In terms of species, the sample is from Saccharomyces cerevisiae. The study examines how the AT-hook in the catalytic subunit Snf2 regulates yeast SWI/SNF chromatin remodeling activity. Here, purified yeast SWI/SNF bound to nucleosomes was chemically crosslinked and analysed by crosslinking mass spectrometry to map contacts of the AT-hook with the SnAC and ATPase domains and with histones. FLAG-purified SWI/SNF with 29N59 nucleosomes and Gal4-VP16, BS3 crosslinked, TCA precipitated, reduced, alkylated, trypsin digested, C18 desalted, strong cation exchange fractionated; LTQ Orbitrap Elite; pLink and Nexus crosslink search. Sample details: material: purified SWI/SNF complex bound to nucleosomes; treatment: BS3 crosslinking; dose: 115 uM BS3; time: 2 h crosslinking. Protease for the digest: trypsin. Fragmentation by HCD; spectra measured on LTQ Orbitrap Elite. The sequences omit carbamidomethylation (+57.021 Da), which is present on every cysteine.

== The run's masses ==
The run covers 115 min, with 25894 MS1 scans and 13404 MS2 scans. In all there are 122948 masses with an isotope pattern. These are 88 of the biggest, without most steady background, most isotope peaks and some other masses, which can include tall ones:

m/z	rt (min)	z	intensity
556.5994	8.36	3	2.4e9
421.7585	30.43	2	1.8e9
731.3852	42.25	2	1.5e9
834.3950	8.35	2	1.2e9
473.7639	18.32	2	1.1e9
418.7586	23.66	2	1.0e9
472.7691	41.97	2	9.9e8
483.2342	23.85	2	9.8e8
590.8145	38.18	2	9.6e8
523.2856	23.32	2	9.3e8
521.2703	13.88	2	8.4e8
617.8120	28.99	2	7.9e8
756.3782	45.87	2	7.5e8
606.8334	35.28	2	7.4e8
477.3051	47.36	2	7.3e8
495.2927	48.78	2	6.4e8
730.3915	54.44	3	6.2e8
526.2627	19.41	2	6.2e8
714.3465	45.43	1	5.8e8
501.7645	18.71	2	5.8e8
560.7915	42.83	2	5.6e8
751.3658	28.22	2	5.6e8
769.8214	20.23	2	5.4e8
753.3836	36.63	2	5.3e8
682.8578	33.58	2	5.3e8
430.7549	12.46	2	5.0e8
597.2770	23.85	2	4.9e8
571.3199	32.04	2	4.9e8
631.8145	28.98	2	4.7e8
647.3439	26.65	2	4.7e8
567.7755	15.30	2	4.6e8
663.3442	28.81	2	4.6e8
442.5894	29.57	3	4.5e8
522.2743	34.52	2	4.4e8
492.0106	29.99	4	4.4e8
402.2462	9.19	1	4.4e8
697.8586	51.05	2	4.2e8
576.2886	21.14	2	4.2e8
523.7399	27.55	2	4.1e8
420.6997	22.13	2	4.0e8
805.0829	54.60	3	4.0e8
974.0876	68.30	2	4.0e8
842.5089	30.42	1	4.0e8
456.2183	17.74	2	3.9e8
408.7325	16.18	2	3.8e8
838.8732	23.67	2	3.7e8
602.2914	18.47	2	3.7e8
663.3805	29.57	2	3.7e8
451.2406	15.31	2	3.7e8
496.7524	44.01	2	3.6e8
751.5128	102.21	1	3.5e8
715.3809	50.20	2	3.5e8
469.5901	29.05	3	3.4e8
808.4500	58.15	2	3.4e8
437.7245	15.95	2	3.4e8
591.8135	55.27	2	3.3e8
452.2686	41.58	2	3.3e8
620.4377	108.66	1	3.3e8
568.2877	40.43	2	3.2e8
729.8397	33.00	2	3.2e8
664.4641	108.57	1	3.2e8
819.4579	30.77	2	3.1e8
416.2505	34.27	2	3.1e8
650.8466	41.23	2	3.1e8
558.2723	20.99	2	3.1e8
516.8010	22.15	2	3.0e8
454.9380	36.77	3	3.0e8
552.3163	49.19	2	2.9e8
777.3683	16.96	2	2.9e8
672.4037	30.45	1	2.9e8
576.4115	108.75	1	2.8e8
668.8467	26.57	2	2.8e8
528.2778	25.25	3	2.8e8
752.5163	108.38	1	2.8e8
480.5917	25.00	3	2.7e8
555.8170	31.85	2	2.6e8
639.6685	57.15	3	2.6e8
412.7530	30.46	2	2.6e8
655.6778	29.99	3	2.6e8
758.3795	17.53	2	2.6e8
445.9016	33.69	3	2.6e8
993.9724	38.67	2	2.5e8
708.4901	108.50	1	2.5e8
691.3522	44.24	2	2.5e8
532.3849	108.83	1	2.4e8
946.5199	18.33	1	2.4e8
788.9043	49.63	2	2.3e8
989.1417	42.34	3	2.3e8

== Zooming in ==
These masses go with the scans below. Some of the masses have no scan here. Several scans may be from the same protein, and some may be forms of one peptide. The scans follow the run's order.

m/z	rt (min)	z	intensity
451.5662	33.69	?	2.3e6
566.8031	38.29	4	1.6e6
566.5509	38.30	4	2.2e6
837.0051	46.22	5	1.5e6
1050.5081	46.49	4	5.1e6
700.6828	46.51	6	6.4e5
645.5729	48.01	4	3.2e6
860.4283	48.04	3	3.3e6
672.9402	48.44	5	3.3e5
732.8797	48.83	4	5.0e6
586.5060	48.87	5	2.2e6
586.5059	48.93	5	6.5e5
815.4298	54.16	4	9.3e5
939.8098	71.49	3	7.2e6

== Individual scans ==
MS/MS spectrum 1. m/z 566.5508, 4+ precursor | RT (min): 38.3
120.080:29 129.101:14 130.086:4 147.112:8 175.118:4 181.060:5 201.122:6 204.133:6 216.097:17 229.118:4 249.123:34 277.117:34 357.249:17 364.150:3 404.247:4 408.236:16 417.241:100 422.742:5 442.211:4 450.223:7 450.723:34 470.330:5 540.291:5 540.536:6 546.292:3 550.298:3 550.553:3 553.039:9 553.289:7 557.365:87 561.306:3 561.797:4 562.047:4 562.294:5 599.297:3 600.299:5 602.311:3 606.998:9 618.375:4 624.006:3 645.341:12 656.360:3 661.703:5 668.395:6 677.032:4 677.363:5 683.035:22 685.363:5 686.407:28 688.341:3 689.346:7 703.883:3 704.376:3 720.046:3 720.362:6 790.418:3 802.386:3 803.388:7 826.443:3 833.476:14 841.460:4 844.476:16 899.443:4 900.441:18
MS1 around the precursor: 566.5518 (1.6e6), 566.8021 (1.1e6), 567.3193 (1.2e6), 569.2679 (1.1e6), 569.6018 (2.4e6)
Peak labels: 147.112 -> y_1 +K | 204.133 -> y_2 +G | 404.247 -> y_4 +SI | 618.375 -> y_6 +TL | 844.476 -> y_8 +PE | 422.742 -> y_8++ | 703.883 -> y_13++ | 841.460 -> y_15++ +FK | 561.306 -> y_15+++ | 606.998 -> y_16+++ +H | 645.341 -> y_17+++ +D | 683.035 -> y_18+++ +I | 216.097 -> b_2 +SQ | 129.101 -> y_1-H2O | 130.086 -> y_1-NH3 | 550.298 -> p-CH4SO++++ | 561.797 -> p-H2O++++ | 562.047 -> p-NH3++++ | 120.080 -> imm(F) | 550.553 -> p-CH4SO++++ iso1 | 562.294 -> p-NH3++++ iso1
Hits: {"SQIDHFKSM[+15.9949]LSKPETLSIGK as its M+1 isotope": "99%"}
Protein: SWI/SNF complex subunit SWI3 (SWI3, P32591)

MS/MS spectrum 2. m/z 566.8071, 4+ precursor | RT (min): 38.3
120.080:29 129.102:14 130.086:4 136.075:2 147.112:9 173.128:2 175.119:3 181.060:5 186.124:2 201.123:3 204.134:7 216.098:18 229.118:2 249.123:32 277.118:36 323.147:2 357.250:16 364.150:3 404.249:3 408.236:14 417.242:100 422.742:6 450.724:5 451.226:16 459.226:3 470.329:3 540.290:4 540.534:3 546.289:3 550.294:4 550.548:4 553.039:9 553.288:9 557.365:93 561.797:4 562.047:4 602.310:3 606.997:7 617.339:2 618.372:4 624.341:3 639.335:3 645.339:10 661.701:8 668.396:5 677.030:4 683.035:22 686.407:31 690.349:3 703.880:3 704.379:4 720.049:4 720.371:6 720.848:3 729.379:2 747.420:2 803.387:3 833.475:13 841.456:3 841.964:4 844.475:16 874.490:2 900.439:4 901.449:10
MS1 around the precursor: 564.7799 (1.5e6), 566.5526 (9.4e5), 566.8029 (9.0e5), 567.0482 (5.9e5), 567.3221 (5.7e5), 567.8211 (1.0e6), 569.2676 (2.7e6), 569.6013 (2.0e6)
Peak labels: 147.112 -> y_1 +K | 204.134 -> y_2 +G | 404.249 -> y_4 +SI | 747.420 -> y_7 +ETL | 844.475 -> y_8 +P | 422.742 -> y_8++ | 703.880 -> y_13++ | 841.456 -> y_15++ +FK | 606.997 -> y_16+++ +H | 645.339 -> y_17+++ +D | 683.035 -> y_18+++ +I | 216.098 -> b_2 +SQ | 129.102 -> y_1-H2O | 130.086 -> y_1-NH3 | 186.124 -> y_2-H2O | 561.797 -> p-H2O++++ | 562.047 -> p-NH3++++ | 120.080 -> imm(F) | 704.379 -> y_13++ iso1 | 841.964 -> y_15++ iso1
Hits: {"SQIDHFKSM[+15.9949]LSKPETLSIGK as its M+2 isotope": "99%"}
Protein: SWI/SNF complex subunit SWI3 (SWI3, P32591)

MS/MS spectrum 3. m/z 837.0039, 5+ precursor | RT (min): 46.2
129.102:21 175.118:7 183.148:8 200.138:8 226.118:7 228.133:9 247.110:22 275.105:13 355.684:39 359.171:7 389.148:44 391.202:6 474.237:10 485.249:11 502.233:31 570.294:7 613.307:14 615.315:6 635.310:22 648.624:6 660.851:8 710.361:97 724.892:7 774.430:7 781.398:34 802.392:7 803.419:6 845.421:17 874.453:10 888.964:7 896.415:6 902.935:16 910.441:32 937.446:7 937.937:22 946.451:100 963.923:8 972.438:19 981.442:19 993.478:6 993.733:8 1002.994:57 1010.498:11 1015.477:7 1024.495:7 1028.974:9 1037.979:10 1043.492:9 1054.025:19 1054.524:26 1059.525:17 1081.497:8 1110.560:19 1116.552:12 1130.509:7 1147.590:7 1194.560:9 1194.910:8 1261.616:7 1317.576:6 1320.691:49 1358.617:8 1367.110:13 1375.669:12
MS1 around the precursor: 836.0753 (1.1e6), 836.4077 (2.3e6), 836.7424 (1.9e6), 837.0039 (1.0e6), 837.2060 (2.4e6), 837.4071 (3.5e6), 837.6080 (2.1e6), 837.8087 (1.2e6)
Peak labels: 175.118 -> y_1 +R | 485.249 -> y_3 +FY | 613.307 -> y_4 +Q | 710.361 -> y_5 +P | 355.684 -> y_5++ | 781.398 -> y_6 +A | 391.202 -> y_6++ | 910.441 -> y_7 +E | 1110.560 -> y_9 +SI | 1320.691 -> y_11 +PI | 660.851 -> y_11++ | 724.892 -> y_12++ +K | 774.430 -> y_13++ +V | 888.964 -> y_15++ +ND | 1054.025 -> y_18++ +SNE | 359.171 -> b_3 +NPF | 1054.524 -> b_9 | 981.442 -> b_18++ | 1037.979 -> b_19++ +I | 1081.497 -> b_20++ +S | 1317.576 -> b_24++ | 1367.110 -> b_25++ +V | 1024.495 -> b_28+++ +KPI | 972.438 -> b_18-H2O++ | 1028.974 -> b_19-H2O++ | 200.138 -> internal NI-CO | 226.118 -> internal PQ | 228.133 -> internal NI
Hits: {"NPFNKPNIETGEN[-17.0265]HNGQSISNENDVKPISIEAPQFYR": "15%", "NPFNKPNIETGENHN[-17.0265]GQSISNENDVKPISIEAPQFYR": "15%", "something else": "70%"}
Same sequence; the site is what is uncertain.
Protein: SWI/SNF complex subunit SWI3 (SWI3, P32591), if the peptide is right

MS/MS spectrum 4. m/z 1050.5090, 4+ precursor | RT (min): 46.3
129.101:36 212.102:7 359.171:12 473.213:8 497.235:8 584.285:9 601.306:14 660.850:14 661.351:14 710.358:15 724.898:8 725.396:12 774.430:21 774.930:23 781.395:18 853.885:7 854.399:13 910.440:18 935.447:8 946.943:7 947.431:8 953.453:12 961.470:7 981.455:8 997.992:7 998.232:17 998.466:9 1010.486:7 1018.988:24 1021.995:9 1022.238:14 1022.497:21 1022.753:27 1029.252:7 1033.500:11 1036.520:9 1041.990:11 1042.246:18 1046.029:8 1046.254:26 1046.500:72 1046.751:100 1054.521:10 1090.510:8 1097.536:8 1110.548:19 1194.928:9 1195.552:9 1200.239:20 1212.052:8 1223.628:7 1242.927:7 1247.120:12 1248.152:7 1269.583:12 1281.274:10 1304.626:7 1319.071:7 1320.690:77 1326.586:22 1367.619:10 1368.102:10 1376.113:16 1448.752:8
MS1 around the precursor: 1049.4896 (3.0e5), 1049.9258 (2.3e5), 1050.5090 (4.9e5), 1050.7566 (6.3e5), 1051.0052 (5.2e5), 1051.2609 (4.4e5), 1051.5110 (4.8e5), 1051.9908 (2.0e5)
Peak labels: 710.358 -> y_5 | 781.395 -> y_6 +A | 910.440 -> y_7 +E | 1110.548 -> y_9 +SI | 1223.628 -> y_10 +I | 1320.690 -> y_11 +P | 660.850 -> y_11++ | 724.898 -> y_12++ +K | 774.430 -> y_13++ +V | 953.453 -> y_25+++ | 1200.239 -> y_32+++ | 1242.927 -> y_33+++ +K | 1021.995 -> y_36++++ +PFN | 212.102 -> b_2 +NP | 359.171 -> b_3 +F | 473.213 -> b_4 +N | 601.306 -> b_5 +K | 1054.521 -> b_9 | 854.399 -> b_15++ | 946.943 -> b_17++ +GQ | 1090.510 -> b_20++ +SIS | 1212.052 -> b_22++ +NE | 1326.586 -> b_24++ +ND | 1376.113 -> b_25++ +V | 584.285 -> b_5-NH3 | 1036.520 -> b_9-H2O | 1195.552 -> b_11-NH3 | 981.455 -> b_18-H2O++ | 1367.619 -> b_25-NH3++ | 1046.254 -> p-NH3++++ | 661.351 -> y_11++ iso1 | 725.396 -> y_12++ iso1 | 774.930 -> y_13++ iso1 | 1022.238 -> y_36++++ iso1 | 1022.497 -> y_36++++ iso2 | 1022.753 -> y_36++++ iso3 | 1046.500 -> p-NH3++++ iso1 | 1046.751 -> p-NH3++++ iso2
Hits: {"NPFNKPNIETGENHN[+0.9840]GQSISNENDVKPISIEAPQFYR": "45%", "NPFNKPNIETGENHNGQSISN[+0.9840]ENDVKPISIEAPQFYR": "15%", "NPFNKPNIETGENHNGQ[+0.9840]SISNENDVKPISIEAPQFYR": "15%", "NPFNKPNIETGENHNGQSISNEN[+0.9840]DVKPISIEAPQFYR": "10%", "something else": "15%"}
Same sequence; the site is what is uncertain.
Protein: SWI/SNF complex subunit SWI3 (SWI3, P32591)

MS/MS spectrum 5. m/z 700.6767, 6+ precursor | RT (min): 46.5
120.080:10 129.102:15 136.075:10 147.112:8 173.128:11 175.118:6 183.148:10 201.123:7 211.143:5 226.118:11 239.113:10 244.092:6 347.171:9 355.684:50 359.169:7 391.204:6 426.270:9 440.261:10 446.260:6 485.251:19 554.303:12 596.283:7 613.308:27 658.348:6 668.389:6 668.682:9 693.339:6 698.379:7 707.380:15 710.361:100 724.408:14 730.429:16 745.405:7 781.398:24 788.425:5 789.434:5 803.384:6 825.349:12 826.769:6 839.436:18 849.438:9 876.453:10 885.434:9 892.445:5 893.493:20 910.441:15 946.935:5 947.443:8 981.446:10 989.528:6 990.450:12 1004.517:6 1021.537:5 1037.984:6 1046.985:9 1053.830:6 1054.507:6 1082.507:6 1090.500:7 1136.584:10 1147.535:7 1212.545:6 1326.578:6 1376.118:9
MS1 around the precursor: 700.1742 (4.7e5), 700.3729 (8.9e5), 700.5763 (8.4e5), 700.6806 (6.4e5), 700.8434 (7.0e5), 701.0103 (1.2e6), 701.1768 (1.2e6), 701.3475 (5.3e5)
Peak labels: 175.118 -> y_1 +R | 485.251 -> y_3 +FY | 613.308 -> y_4 +Q | 710.361 -> y_5 +P | 355.684 -> y_5++ | 781.398 -> y_6 +A | 391.204 -> y_6++ | 910.441 -> y_7 +E | 359.169 -> b_3 +NPF | 946.935 -> b_17++ | 990.450 -> b_18++ +S | 1046.985 -> b_19++ +I | 1090.500 -> b_20++ +S | 1147.535 -> b_21++ +N | 1326.578 -> b_24++ +END | 1376.118 -> b_25++ +V | 596.283 -> y_4-NH3 | 693.339 -> y_5-NH3 | 347.171 -> y_5-NH3++ | 981.446 -> b_18-H2O++ | 1037.984 -> b_19-H2O++ | 173.128 -> internal SI-CO | 183.148 -> internal PI-CO | 201.123 -> internal SI | 211.143 -> internal PI | 226.118 -> internal PQ | 244.092 -> internal EN | 426.270 -> internal KPIS | 120.080 -> imm(F) | 136.075 -> imm(Y) | 947.443 -> b_17++ iso1
Hits: {"NPFNKPNIETGENHN[+0.9840]GQSISNENDVKPISIEAPQFYR": "50%", "NPFNKPNIETGEN[+0.9840]HNGQSISNENDVKPISIEAPQFYR": "10%", "NPFNKPN[+0.9840]IETGENHNGQSISNENDVKPISIEAPQFYR": "10%", "NPFN[+0.9840]KPNIETGENHNGQSISNENDVKPISIEAPQFYR": "10%", "something else": "20%"}
Same sequence; the site is what is uncertain.
Protein: SWI/SNF complex subunit SWI3 (SWI3, P32591), if the peptide is right

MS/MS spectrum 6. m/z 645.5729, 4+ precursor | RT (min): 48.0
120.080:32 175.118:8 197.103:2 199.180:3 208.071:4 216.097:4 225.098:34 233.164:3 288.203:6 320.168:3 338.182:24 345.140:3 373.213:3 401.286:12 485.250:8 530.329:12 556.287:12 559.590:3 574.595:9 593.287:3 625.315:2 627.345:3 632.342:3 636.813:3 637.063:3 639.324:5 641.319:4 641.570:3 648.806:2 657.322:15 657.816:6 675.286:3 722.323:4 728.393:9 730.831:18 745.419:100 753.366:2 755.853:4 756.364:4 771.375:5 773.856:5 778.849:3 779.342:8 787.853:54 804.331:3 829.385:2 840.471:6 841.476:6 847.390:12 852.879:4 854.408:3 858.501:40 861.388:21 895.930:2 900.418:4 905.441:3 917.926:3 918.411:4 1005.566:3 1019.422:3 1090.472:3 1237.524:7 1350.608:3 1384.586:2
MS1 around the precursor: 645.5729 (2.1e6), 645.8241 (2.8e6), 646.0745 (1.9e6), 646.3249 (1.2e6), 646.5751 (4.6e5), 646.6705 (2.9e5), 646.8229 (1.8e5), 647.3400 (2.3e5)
Peak labels: 175.118 -> y_1 +R | 288.203 -> y_2 +I | 401.286 -> y_3 +L | 530.329 -> y_4 +E | 745.419 -> y_6 +TN | 373.213 -> y_6++ | 858.501 -> y_7 +L | 1005.566 -> y_8 +F | 225.098 -> b_2 +SH | 338.182 -> b_3 +I | 485.250 -> b_4 +F | 556.287 -> b_5 +A | 771.375 -> b_7 +TN | 900.418 -> b_8 +E | 593.287 -> b_10++ +ER | 730.831 -> b_12++ +QM[+15.9949] | 787.853 -> b_13++ +N | 861.388 -> b_14++ +F | 574.595 -> b_14+++ | 917.926 -> b_15++ +L | 627.345 -> y_5-NH3 | 728.393 -> y_6-NH3 | 841.476 -> y_7-NH3 | 625.315 -> y_10-NH3++ | 320.168 -> b_3-H2O | 639.324 -> b_6-H2O | 753.366 -> b_7-H2O | 648.806 -> b_11-NH3++ | 722.323 -> b_12-NH3++ | 778.849 -> b_13-H2O++ | 779.342 -> b_13-NH3++ | 852.879 -> b_14-NH3++ | 197.103 -> a_2 | 641.319 -> p-NH3++++ | 216.097 -> internal TN | 345.140 -> internal TNE | 120.080 -> imm(F) | 641.570 -> p-NH3++++ iso1
Hits: {"SHIFATNEERQM[+15.9949]NFLTNELIR": "99%"}
Protein: SWI/SNF complex subunit SWI3 (SWI3, P32591)

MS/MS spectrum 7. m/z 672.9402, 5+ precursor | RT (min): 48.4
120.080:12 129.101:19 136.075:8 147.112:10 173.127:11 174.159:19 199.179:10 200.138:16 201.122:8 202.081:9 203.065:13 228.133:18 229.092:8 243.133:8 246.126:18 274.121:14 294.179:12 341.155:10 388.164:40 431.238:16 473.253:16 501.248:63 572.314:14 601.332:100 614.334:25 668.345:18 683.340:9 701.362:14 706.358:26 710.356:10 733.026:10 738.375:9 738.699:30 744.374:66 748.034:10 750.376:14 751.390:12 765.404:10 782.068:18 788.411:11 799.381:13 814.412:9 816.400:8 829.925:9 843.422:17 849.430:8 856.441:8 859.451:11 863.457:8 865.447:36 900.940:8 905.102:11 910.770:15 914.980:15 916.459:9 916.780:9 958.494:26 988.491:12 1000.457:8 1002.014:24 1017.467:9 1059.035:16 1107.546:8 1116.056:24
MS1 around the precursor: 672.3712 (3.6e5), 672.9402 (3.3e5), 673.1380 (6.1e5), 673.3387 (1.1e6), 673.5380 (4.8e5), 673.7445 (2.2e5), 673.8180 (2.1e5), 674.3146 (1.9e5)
Peak labels: 147.112 -> y_1 +K | 294.179 -> y_2 +F | 431.238 -> y_3 +H | 572.314 -> y_9++ | 765.404 -> y_12++ +KEE | 829.925 -> y_13++ +E | 865.447 -> y_14++ +A | 914.980 -> y_15++ +V | 958.494 -> y_16++ +S | 1002.014 -> y_17++ +S | 668.345 -> y_17+++ | 1059.035 -> y_18++ +N | 706.358 -> y_18+++ | 1116.056 -> y_19++ +N | 744.374 -> y_19+++ | 782.068 -> y_20+++ +I | 274.121 -> b_2 +CL | 388.164 -> b_3 +N | 501.248 -> b_4 +L | 614.334 -> b_5 +I | 701.362 -> b_6 +S | 816.400 -> b_7 +D | 1017.467 -> b_9 +SN | 129.101 -> y_1-H2O | 856.441 -> y_7-H2O | 1107.546 -> y_19-NH3++ | 246.126 -> a_2 | 473.253 -> a_4 | 173.127 -> internal IS-CO | 200.138 -> internal LN-CO | 201.122 -> internal IS | 202.081 -> internal SN | 203.065 -> internal SD | 228.133 -> internal LN | 229.092 -> internal NN | 243.133 -> internal EI | 120.080 -> imm(F)
Hits: {"CLNLISDSNINNSSVAEKEEIRSQIDHFK": "99%"}
Protein: SWI/SNF complex subunit SWI3 (SWI3, P32591)

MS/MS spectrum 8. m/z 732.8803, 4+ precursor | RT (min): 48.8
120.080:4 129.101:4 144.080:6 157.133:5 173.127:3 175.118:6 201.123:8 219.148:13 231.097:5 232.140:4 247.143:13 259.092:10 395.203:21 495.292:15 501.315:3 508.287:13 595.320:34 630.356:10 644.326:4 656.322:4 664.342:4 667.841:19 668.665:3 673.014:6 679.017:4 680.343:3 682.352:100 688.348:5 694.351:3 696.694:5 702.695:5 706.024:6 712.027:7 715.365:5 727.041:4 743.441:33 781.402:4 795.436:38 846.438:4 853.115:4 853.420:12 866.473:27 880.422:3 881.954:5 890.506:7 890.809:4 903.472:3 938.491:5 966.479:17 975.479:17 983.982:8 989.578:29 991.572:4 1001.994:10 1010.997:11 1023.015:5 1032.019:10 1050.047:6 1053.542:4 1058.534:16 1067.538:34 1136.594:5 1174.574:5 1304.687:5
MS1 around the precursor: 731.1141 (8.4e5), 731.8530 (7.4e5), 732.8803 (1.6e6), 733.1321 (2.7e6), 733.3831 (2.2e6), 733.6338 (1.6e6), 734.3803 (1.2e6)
Peak labels: 175.118 -> y_1 +R | 395.203 -> y_3 +GY | 508.287 -> y_4 +L | 595.320 -> y_5 +S | 682.352 -> y_6 +S | 795.436 -> y_7 +I | 866.473 -> y_8 +A | 853.115 -> y_23+++ | 890.809 -> y_24+++ +I | 259.092 -> b_2 +EE | 975.479 -> b_17++ | 1032.019 -> b_18++ +I | 688.348 -> b_18+++ | 1067.538 -> b_19++ +A | 712.027 -> b_19+++ | 664.342 -> y_6-H2O | 966.479 -> b_17-H2O++ | 1023.015 -> b_18-H2O++ | 1058.534 -> b_19-H2O++ | 231.097 -> a_2 | 173.127 -> internal IS-CO | 201.123 -> internal IS
Hits: {"EEISDQKPIEHIKEGSEIAISSLGYR": "90%"}
Protein: SWI/SNF complex subunit SWI3 (SWI3, P32591)

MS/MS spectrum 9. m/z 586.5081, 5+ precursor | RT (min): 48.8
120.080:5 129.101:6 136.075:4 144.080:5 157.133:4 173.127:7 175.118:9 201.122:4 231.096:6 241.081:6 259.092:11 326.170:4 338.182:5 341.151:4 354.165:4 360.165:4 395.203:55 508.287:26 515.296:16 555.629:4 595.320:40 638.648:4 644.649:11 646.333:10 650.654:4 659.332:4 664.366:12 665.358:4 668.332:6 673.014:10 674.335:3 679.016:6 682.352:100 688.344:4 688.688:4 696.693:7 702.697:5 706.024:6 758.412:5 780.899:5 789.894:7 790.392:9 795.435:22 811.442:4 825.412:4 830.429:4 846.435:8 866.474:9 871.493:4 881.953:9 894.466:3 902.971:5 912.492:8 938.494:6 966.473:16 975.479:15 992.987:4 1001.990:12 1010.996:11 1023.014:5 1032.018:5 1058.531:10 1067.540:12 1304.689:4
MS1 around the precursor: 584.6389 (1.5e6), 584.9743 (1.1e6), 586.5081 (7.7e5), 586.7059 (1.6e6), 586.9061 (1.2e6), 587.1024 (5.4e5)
The same neutral mass as scan 8, at another charge and at about the same time. The peaks in common include that scan's b_19++, y_1, y_3, y_4, y_5, y_6, y_7 and y_8.
Peak labels: 175.118 -> y_1 +R | 338.182 -> y_2 +Y | 395.203 -> y_3 +G | 508.287 -> y_4 +L | 595.320 -> y_5 +S | 682.352 -> y_6 +S | 795.435 -> y_7 +I | 866.474 -> y_8 +A | 259.092 -> b_2 +EE | 975.479 -> b_17++ | 650.654 -> b_17+++ | 1032.018 -> b_18++ +I | 688.344 -> b_18+++ | 1067.540 -> b_19++ +A | 241.081 -> b_2-H2O | 354.165 -> b_3-H2O | 966.473 -> b_17-H2O++ | 1023.014 -> b_18-H2O++ | 1058.531 -> b_19-H2O++ | 231.096 -> a_2 | 173.127 -> internal IS-CO | 201.122 -> internal IS | 136.075 -> imm(Y)
Hits: {"EEISDQKPIEHIKEGSEIAISSLGYR": "90%"}
Protein: SWI/SNF complex subunit SWI3 (SWI3, P32591)

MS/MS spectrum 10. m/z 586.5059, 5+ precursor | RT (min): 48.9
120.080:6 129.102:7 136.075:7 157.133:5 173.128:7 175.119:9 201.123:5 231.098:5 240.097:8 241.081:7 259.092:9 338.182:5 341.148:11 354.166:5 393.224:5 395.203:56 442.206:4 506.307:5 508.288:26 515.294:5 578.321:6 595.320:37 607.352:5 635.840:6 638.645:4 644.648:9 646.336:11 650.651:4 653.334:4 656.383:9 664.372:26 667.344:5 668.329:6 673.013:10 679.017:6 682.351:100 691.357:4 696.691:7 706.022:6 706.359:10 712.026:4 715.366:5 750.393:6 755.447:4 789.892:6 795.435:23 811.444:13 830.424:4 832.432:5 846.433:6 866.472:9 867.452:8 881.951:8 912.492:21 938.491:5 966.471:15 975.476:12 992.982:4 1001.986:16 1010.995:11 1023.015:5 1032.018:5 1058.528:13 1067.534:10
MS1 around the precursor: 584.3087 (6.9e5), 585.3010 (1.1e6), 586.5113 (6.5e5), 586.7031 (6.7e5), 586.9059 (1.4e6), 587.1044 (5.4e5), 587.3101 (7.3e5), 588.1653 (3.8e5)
Same neutral mass as scan 8, at another charge and at about the same time. Recurring here: that scan's b_19+++, y_1, y_3, y_4, y_5, y_6, y_7 and y_8.
Peak labels: 175.119 -> y_1 +R | 338.182 -> y_2 +Y | 395.203 -> y_3 +G | 508.288 -> y_4 +L | 595.320 -> y_5 +S | 682.351 -> y_6 +S | 795.435 -> y_7 +I | 866.472 -> y_8 +A | 691.357 -> y_13++ | 259.092 -> b_2 +EE | 975.476 -> b_17++ | 650.651 -> b_17+++ | 1032.018 -> b_18++ +I | 1067.534 -> b_19++ +A | 712.026 -> b_19+++ | 241.081 -> b_2-H2O | 354.166 -> b_3-H2O | 966.471 -> b_17-H2O++ | 1023.015 -> b_18-H2O++ | 1058.528 -> b_19-H2O++ | 231.098 -> a_2 | 173.128 -> internal IS-CO | 201.123 -> internal IS | 136.075 -> imm(Y)
Hits: {"EEISDQKPIEHIKEGSEIAISSLGYR": "90%"}
Protein: SWI/SNF complex subunit SWI3 (SWI3, P32591)

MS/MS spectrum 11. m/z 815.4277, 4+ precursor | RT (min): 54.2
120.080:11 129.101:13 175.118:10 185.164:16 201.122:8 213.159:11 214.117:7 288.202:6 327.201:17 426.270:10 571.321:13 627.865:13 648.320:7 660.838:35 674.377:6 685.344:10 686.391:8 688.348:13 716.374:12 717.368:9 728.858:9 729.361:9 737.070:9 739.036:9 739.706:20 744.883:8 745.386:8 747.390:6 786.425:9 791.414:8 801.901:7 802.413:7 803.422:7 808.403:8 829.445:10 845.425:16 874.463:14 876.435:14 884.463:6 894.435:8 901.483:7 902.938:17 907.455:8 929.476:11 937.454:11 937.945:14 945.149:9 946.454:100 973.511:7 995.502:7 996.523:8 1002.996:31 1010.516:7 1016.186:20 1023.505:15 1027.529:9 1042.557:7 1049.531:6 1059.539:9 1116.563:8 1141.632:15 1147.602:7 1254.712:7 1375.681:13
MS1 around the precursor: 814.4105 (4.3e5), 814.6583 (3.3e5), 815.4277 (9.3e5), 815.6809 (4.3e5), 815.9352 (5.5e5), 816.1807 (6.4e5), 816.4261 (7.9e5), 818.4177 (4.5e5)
Peak labels: 175.118 -> y_1 +R | 288.202 -> y_2 +I | 674.377 -> y_5 +KEE | 803.422 -> y_6 +E | 874.463 -> y_7 +A | 1147.602 -> y_10 +SSV | 1375.681 -> y_12 +NN | 688.348 -> y_12++ | 744.883 -> y_13++ +I | 801.901 -> y_14++ +N | 845.425 -> y_15++ +S | 902.938 -> y_16++ +D | 946.454 -> y_17++ +S | 1002.996 -> y_18++ +I | 1059.539 -> y_19++ +L | 1116.563 -> y_20++ +N | 907.455 -> y_24+++ | 945.149 -> y_25+++ +L | 1016.186 -> y_27+++ +NV | 213.159 -> b_2 +IV | 327.201 -> b_3 +N | 426.270 -> b_4 +V | 1141.632 -> b_10 | 571.321 -> b_10++ | 1254.712 -> b_11 +L | 627.865 -> b_11++ | 1042.557 -> y_9-H2O | 894.435 -> y_16-NH3++ | 937.454 -> y_17-H2O++ | 937.945 -> y_17-NH3++ | 185.164 -> a_2 | 201.122 -> internal LS | 214.117 -> internal VN | 745.386 -> y_13++ iso1
Hits: {"IVNVLSKCLNLISDSNINNSSVAEKEEIR": "99%"}
Protein: SWI/SNF complex subunit SWI3 (SWI3, P32591)

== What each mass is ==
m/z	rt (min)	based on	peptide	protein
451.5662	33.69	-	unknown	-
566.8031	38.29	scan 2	SQIDHFKSM[+15.9949]LSKPETLSIGK as its M+2 isotope	SWI3
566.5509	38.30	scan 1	SQIDHFKSM[+15.9949]LSKPETLSIGK as its M+1 isotope	SWI3
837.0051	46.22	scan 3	NPFNKPNIETGEN[-17.0265]HNGQSISNENDVKPISIEAPQFYR (only a guess)	SWI3, if the peptide is right
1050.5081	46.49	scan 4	NPFNKPNIETGENHN[+0.9840]GQSISNENDVKPISIEAPQFYR (site uncertain)	SWI3
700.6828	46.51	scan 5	NPFNKPNIETGENHN[+0.9840]GQSISNENDVKPISIEAPQFYR (uncertain)	SWI3, if the peptide is right
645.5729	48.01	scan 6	SHIFATNEERQM[+15.9949]NFLTNELIR	SWI3
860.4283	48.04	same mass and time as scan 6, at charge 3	SHIFATNEERQM[+15.9949]NFLTNELIR	SWI3
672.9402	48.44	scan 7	CLNLISDSNINNSSVAEKEEIRSQIDHFK	SWI3
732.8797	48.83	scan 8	EEISDQKPIEHIKEGSEIAISSLGYR	SWI3
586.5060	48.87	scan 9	EEISDQKPIEHIKEGSEIAISSLGYR	SWI3
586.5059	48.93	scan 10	EEISDQKPIEHIKEGSEIAISSLGYR	SWI3
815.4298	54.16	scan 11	IVNVLSKCLNLISDSNINNSSVAEKEEIR	SWI3
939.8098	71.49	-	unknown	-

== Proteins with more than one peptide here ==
- Scans 1, 2, 4, 6, 7, 8, 9, 10 and 11: 6 peptides of SWI/SNF complex subunit SWI3 (SWI3, P32591). These scans cover residues 642-688 and 736-821 of its 825 residues. Scans 3 and 5 may belong here too.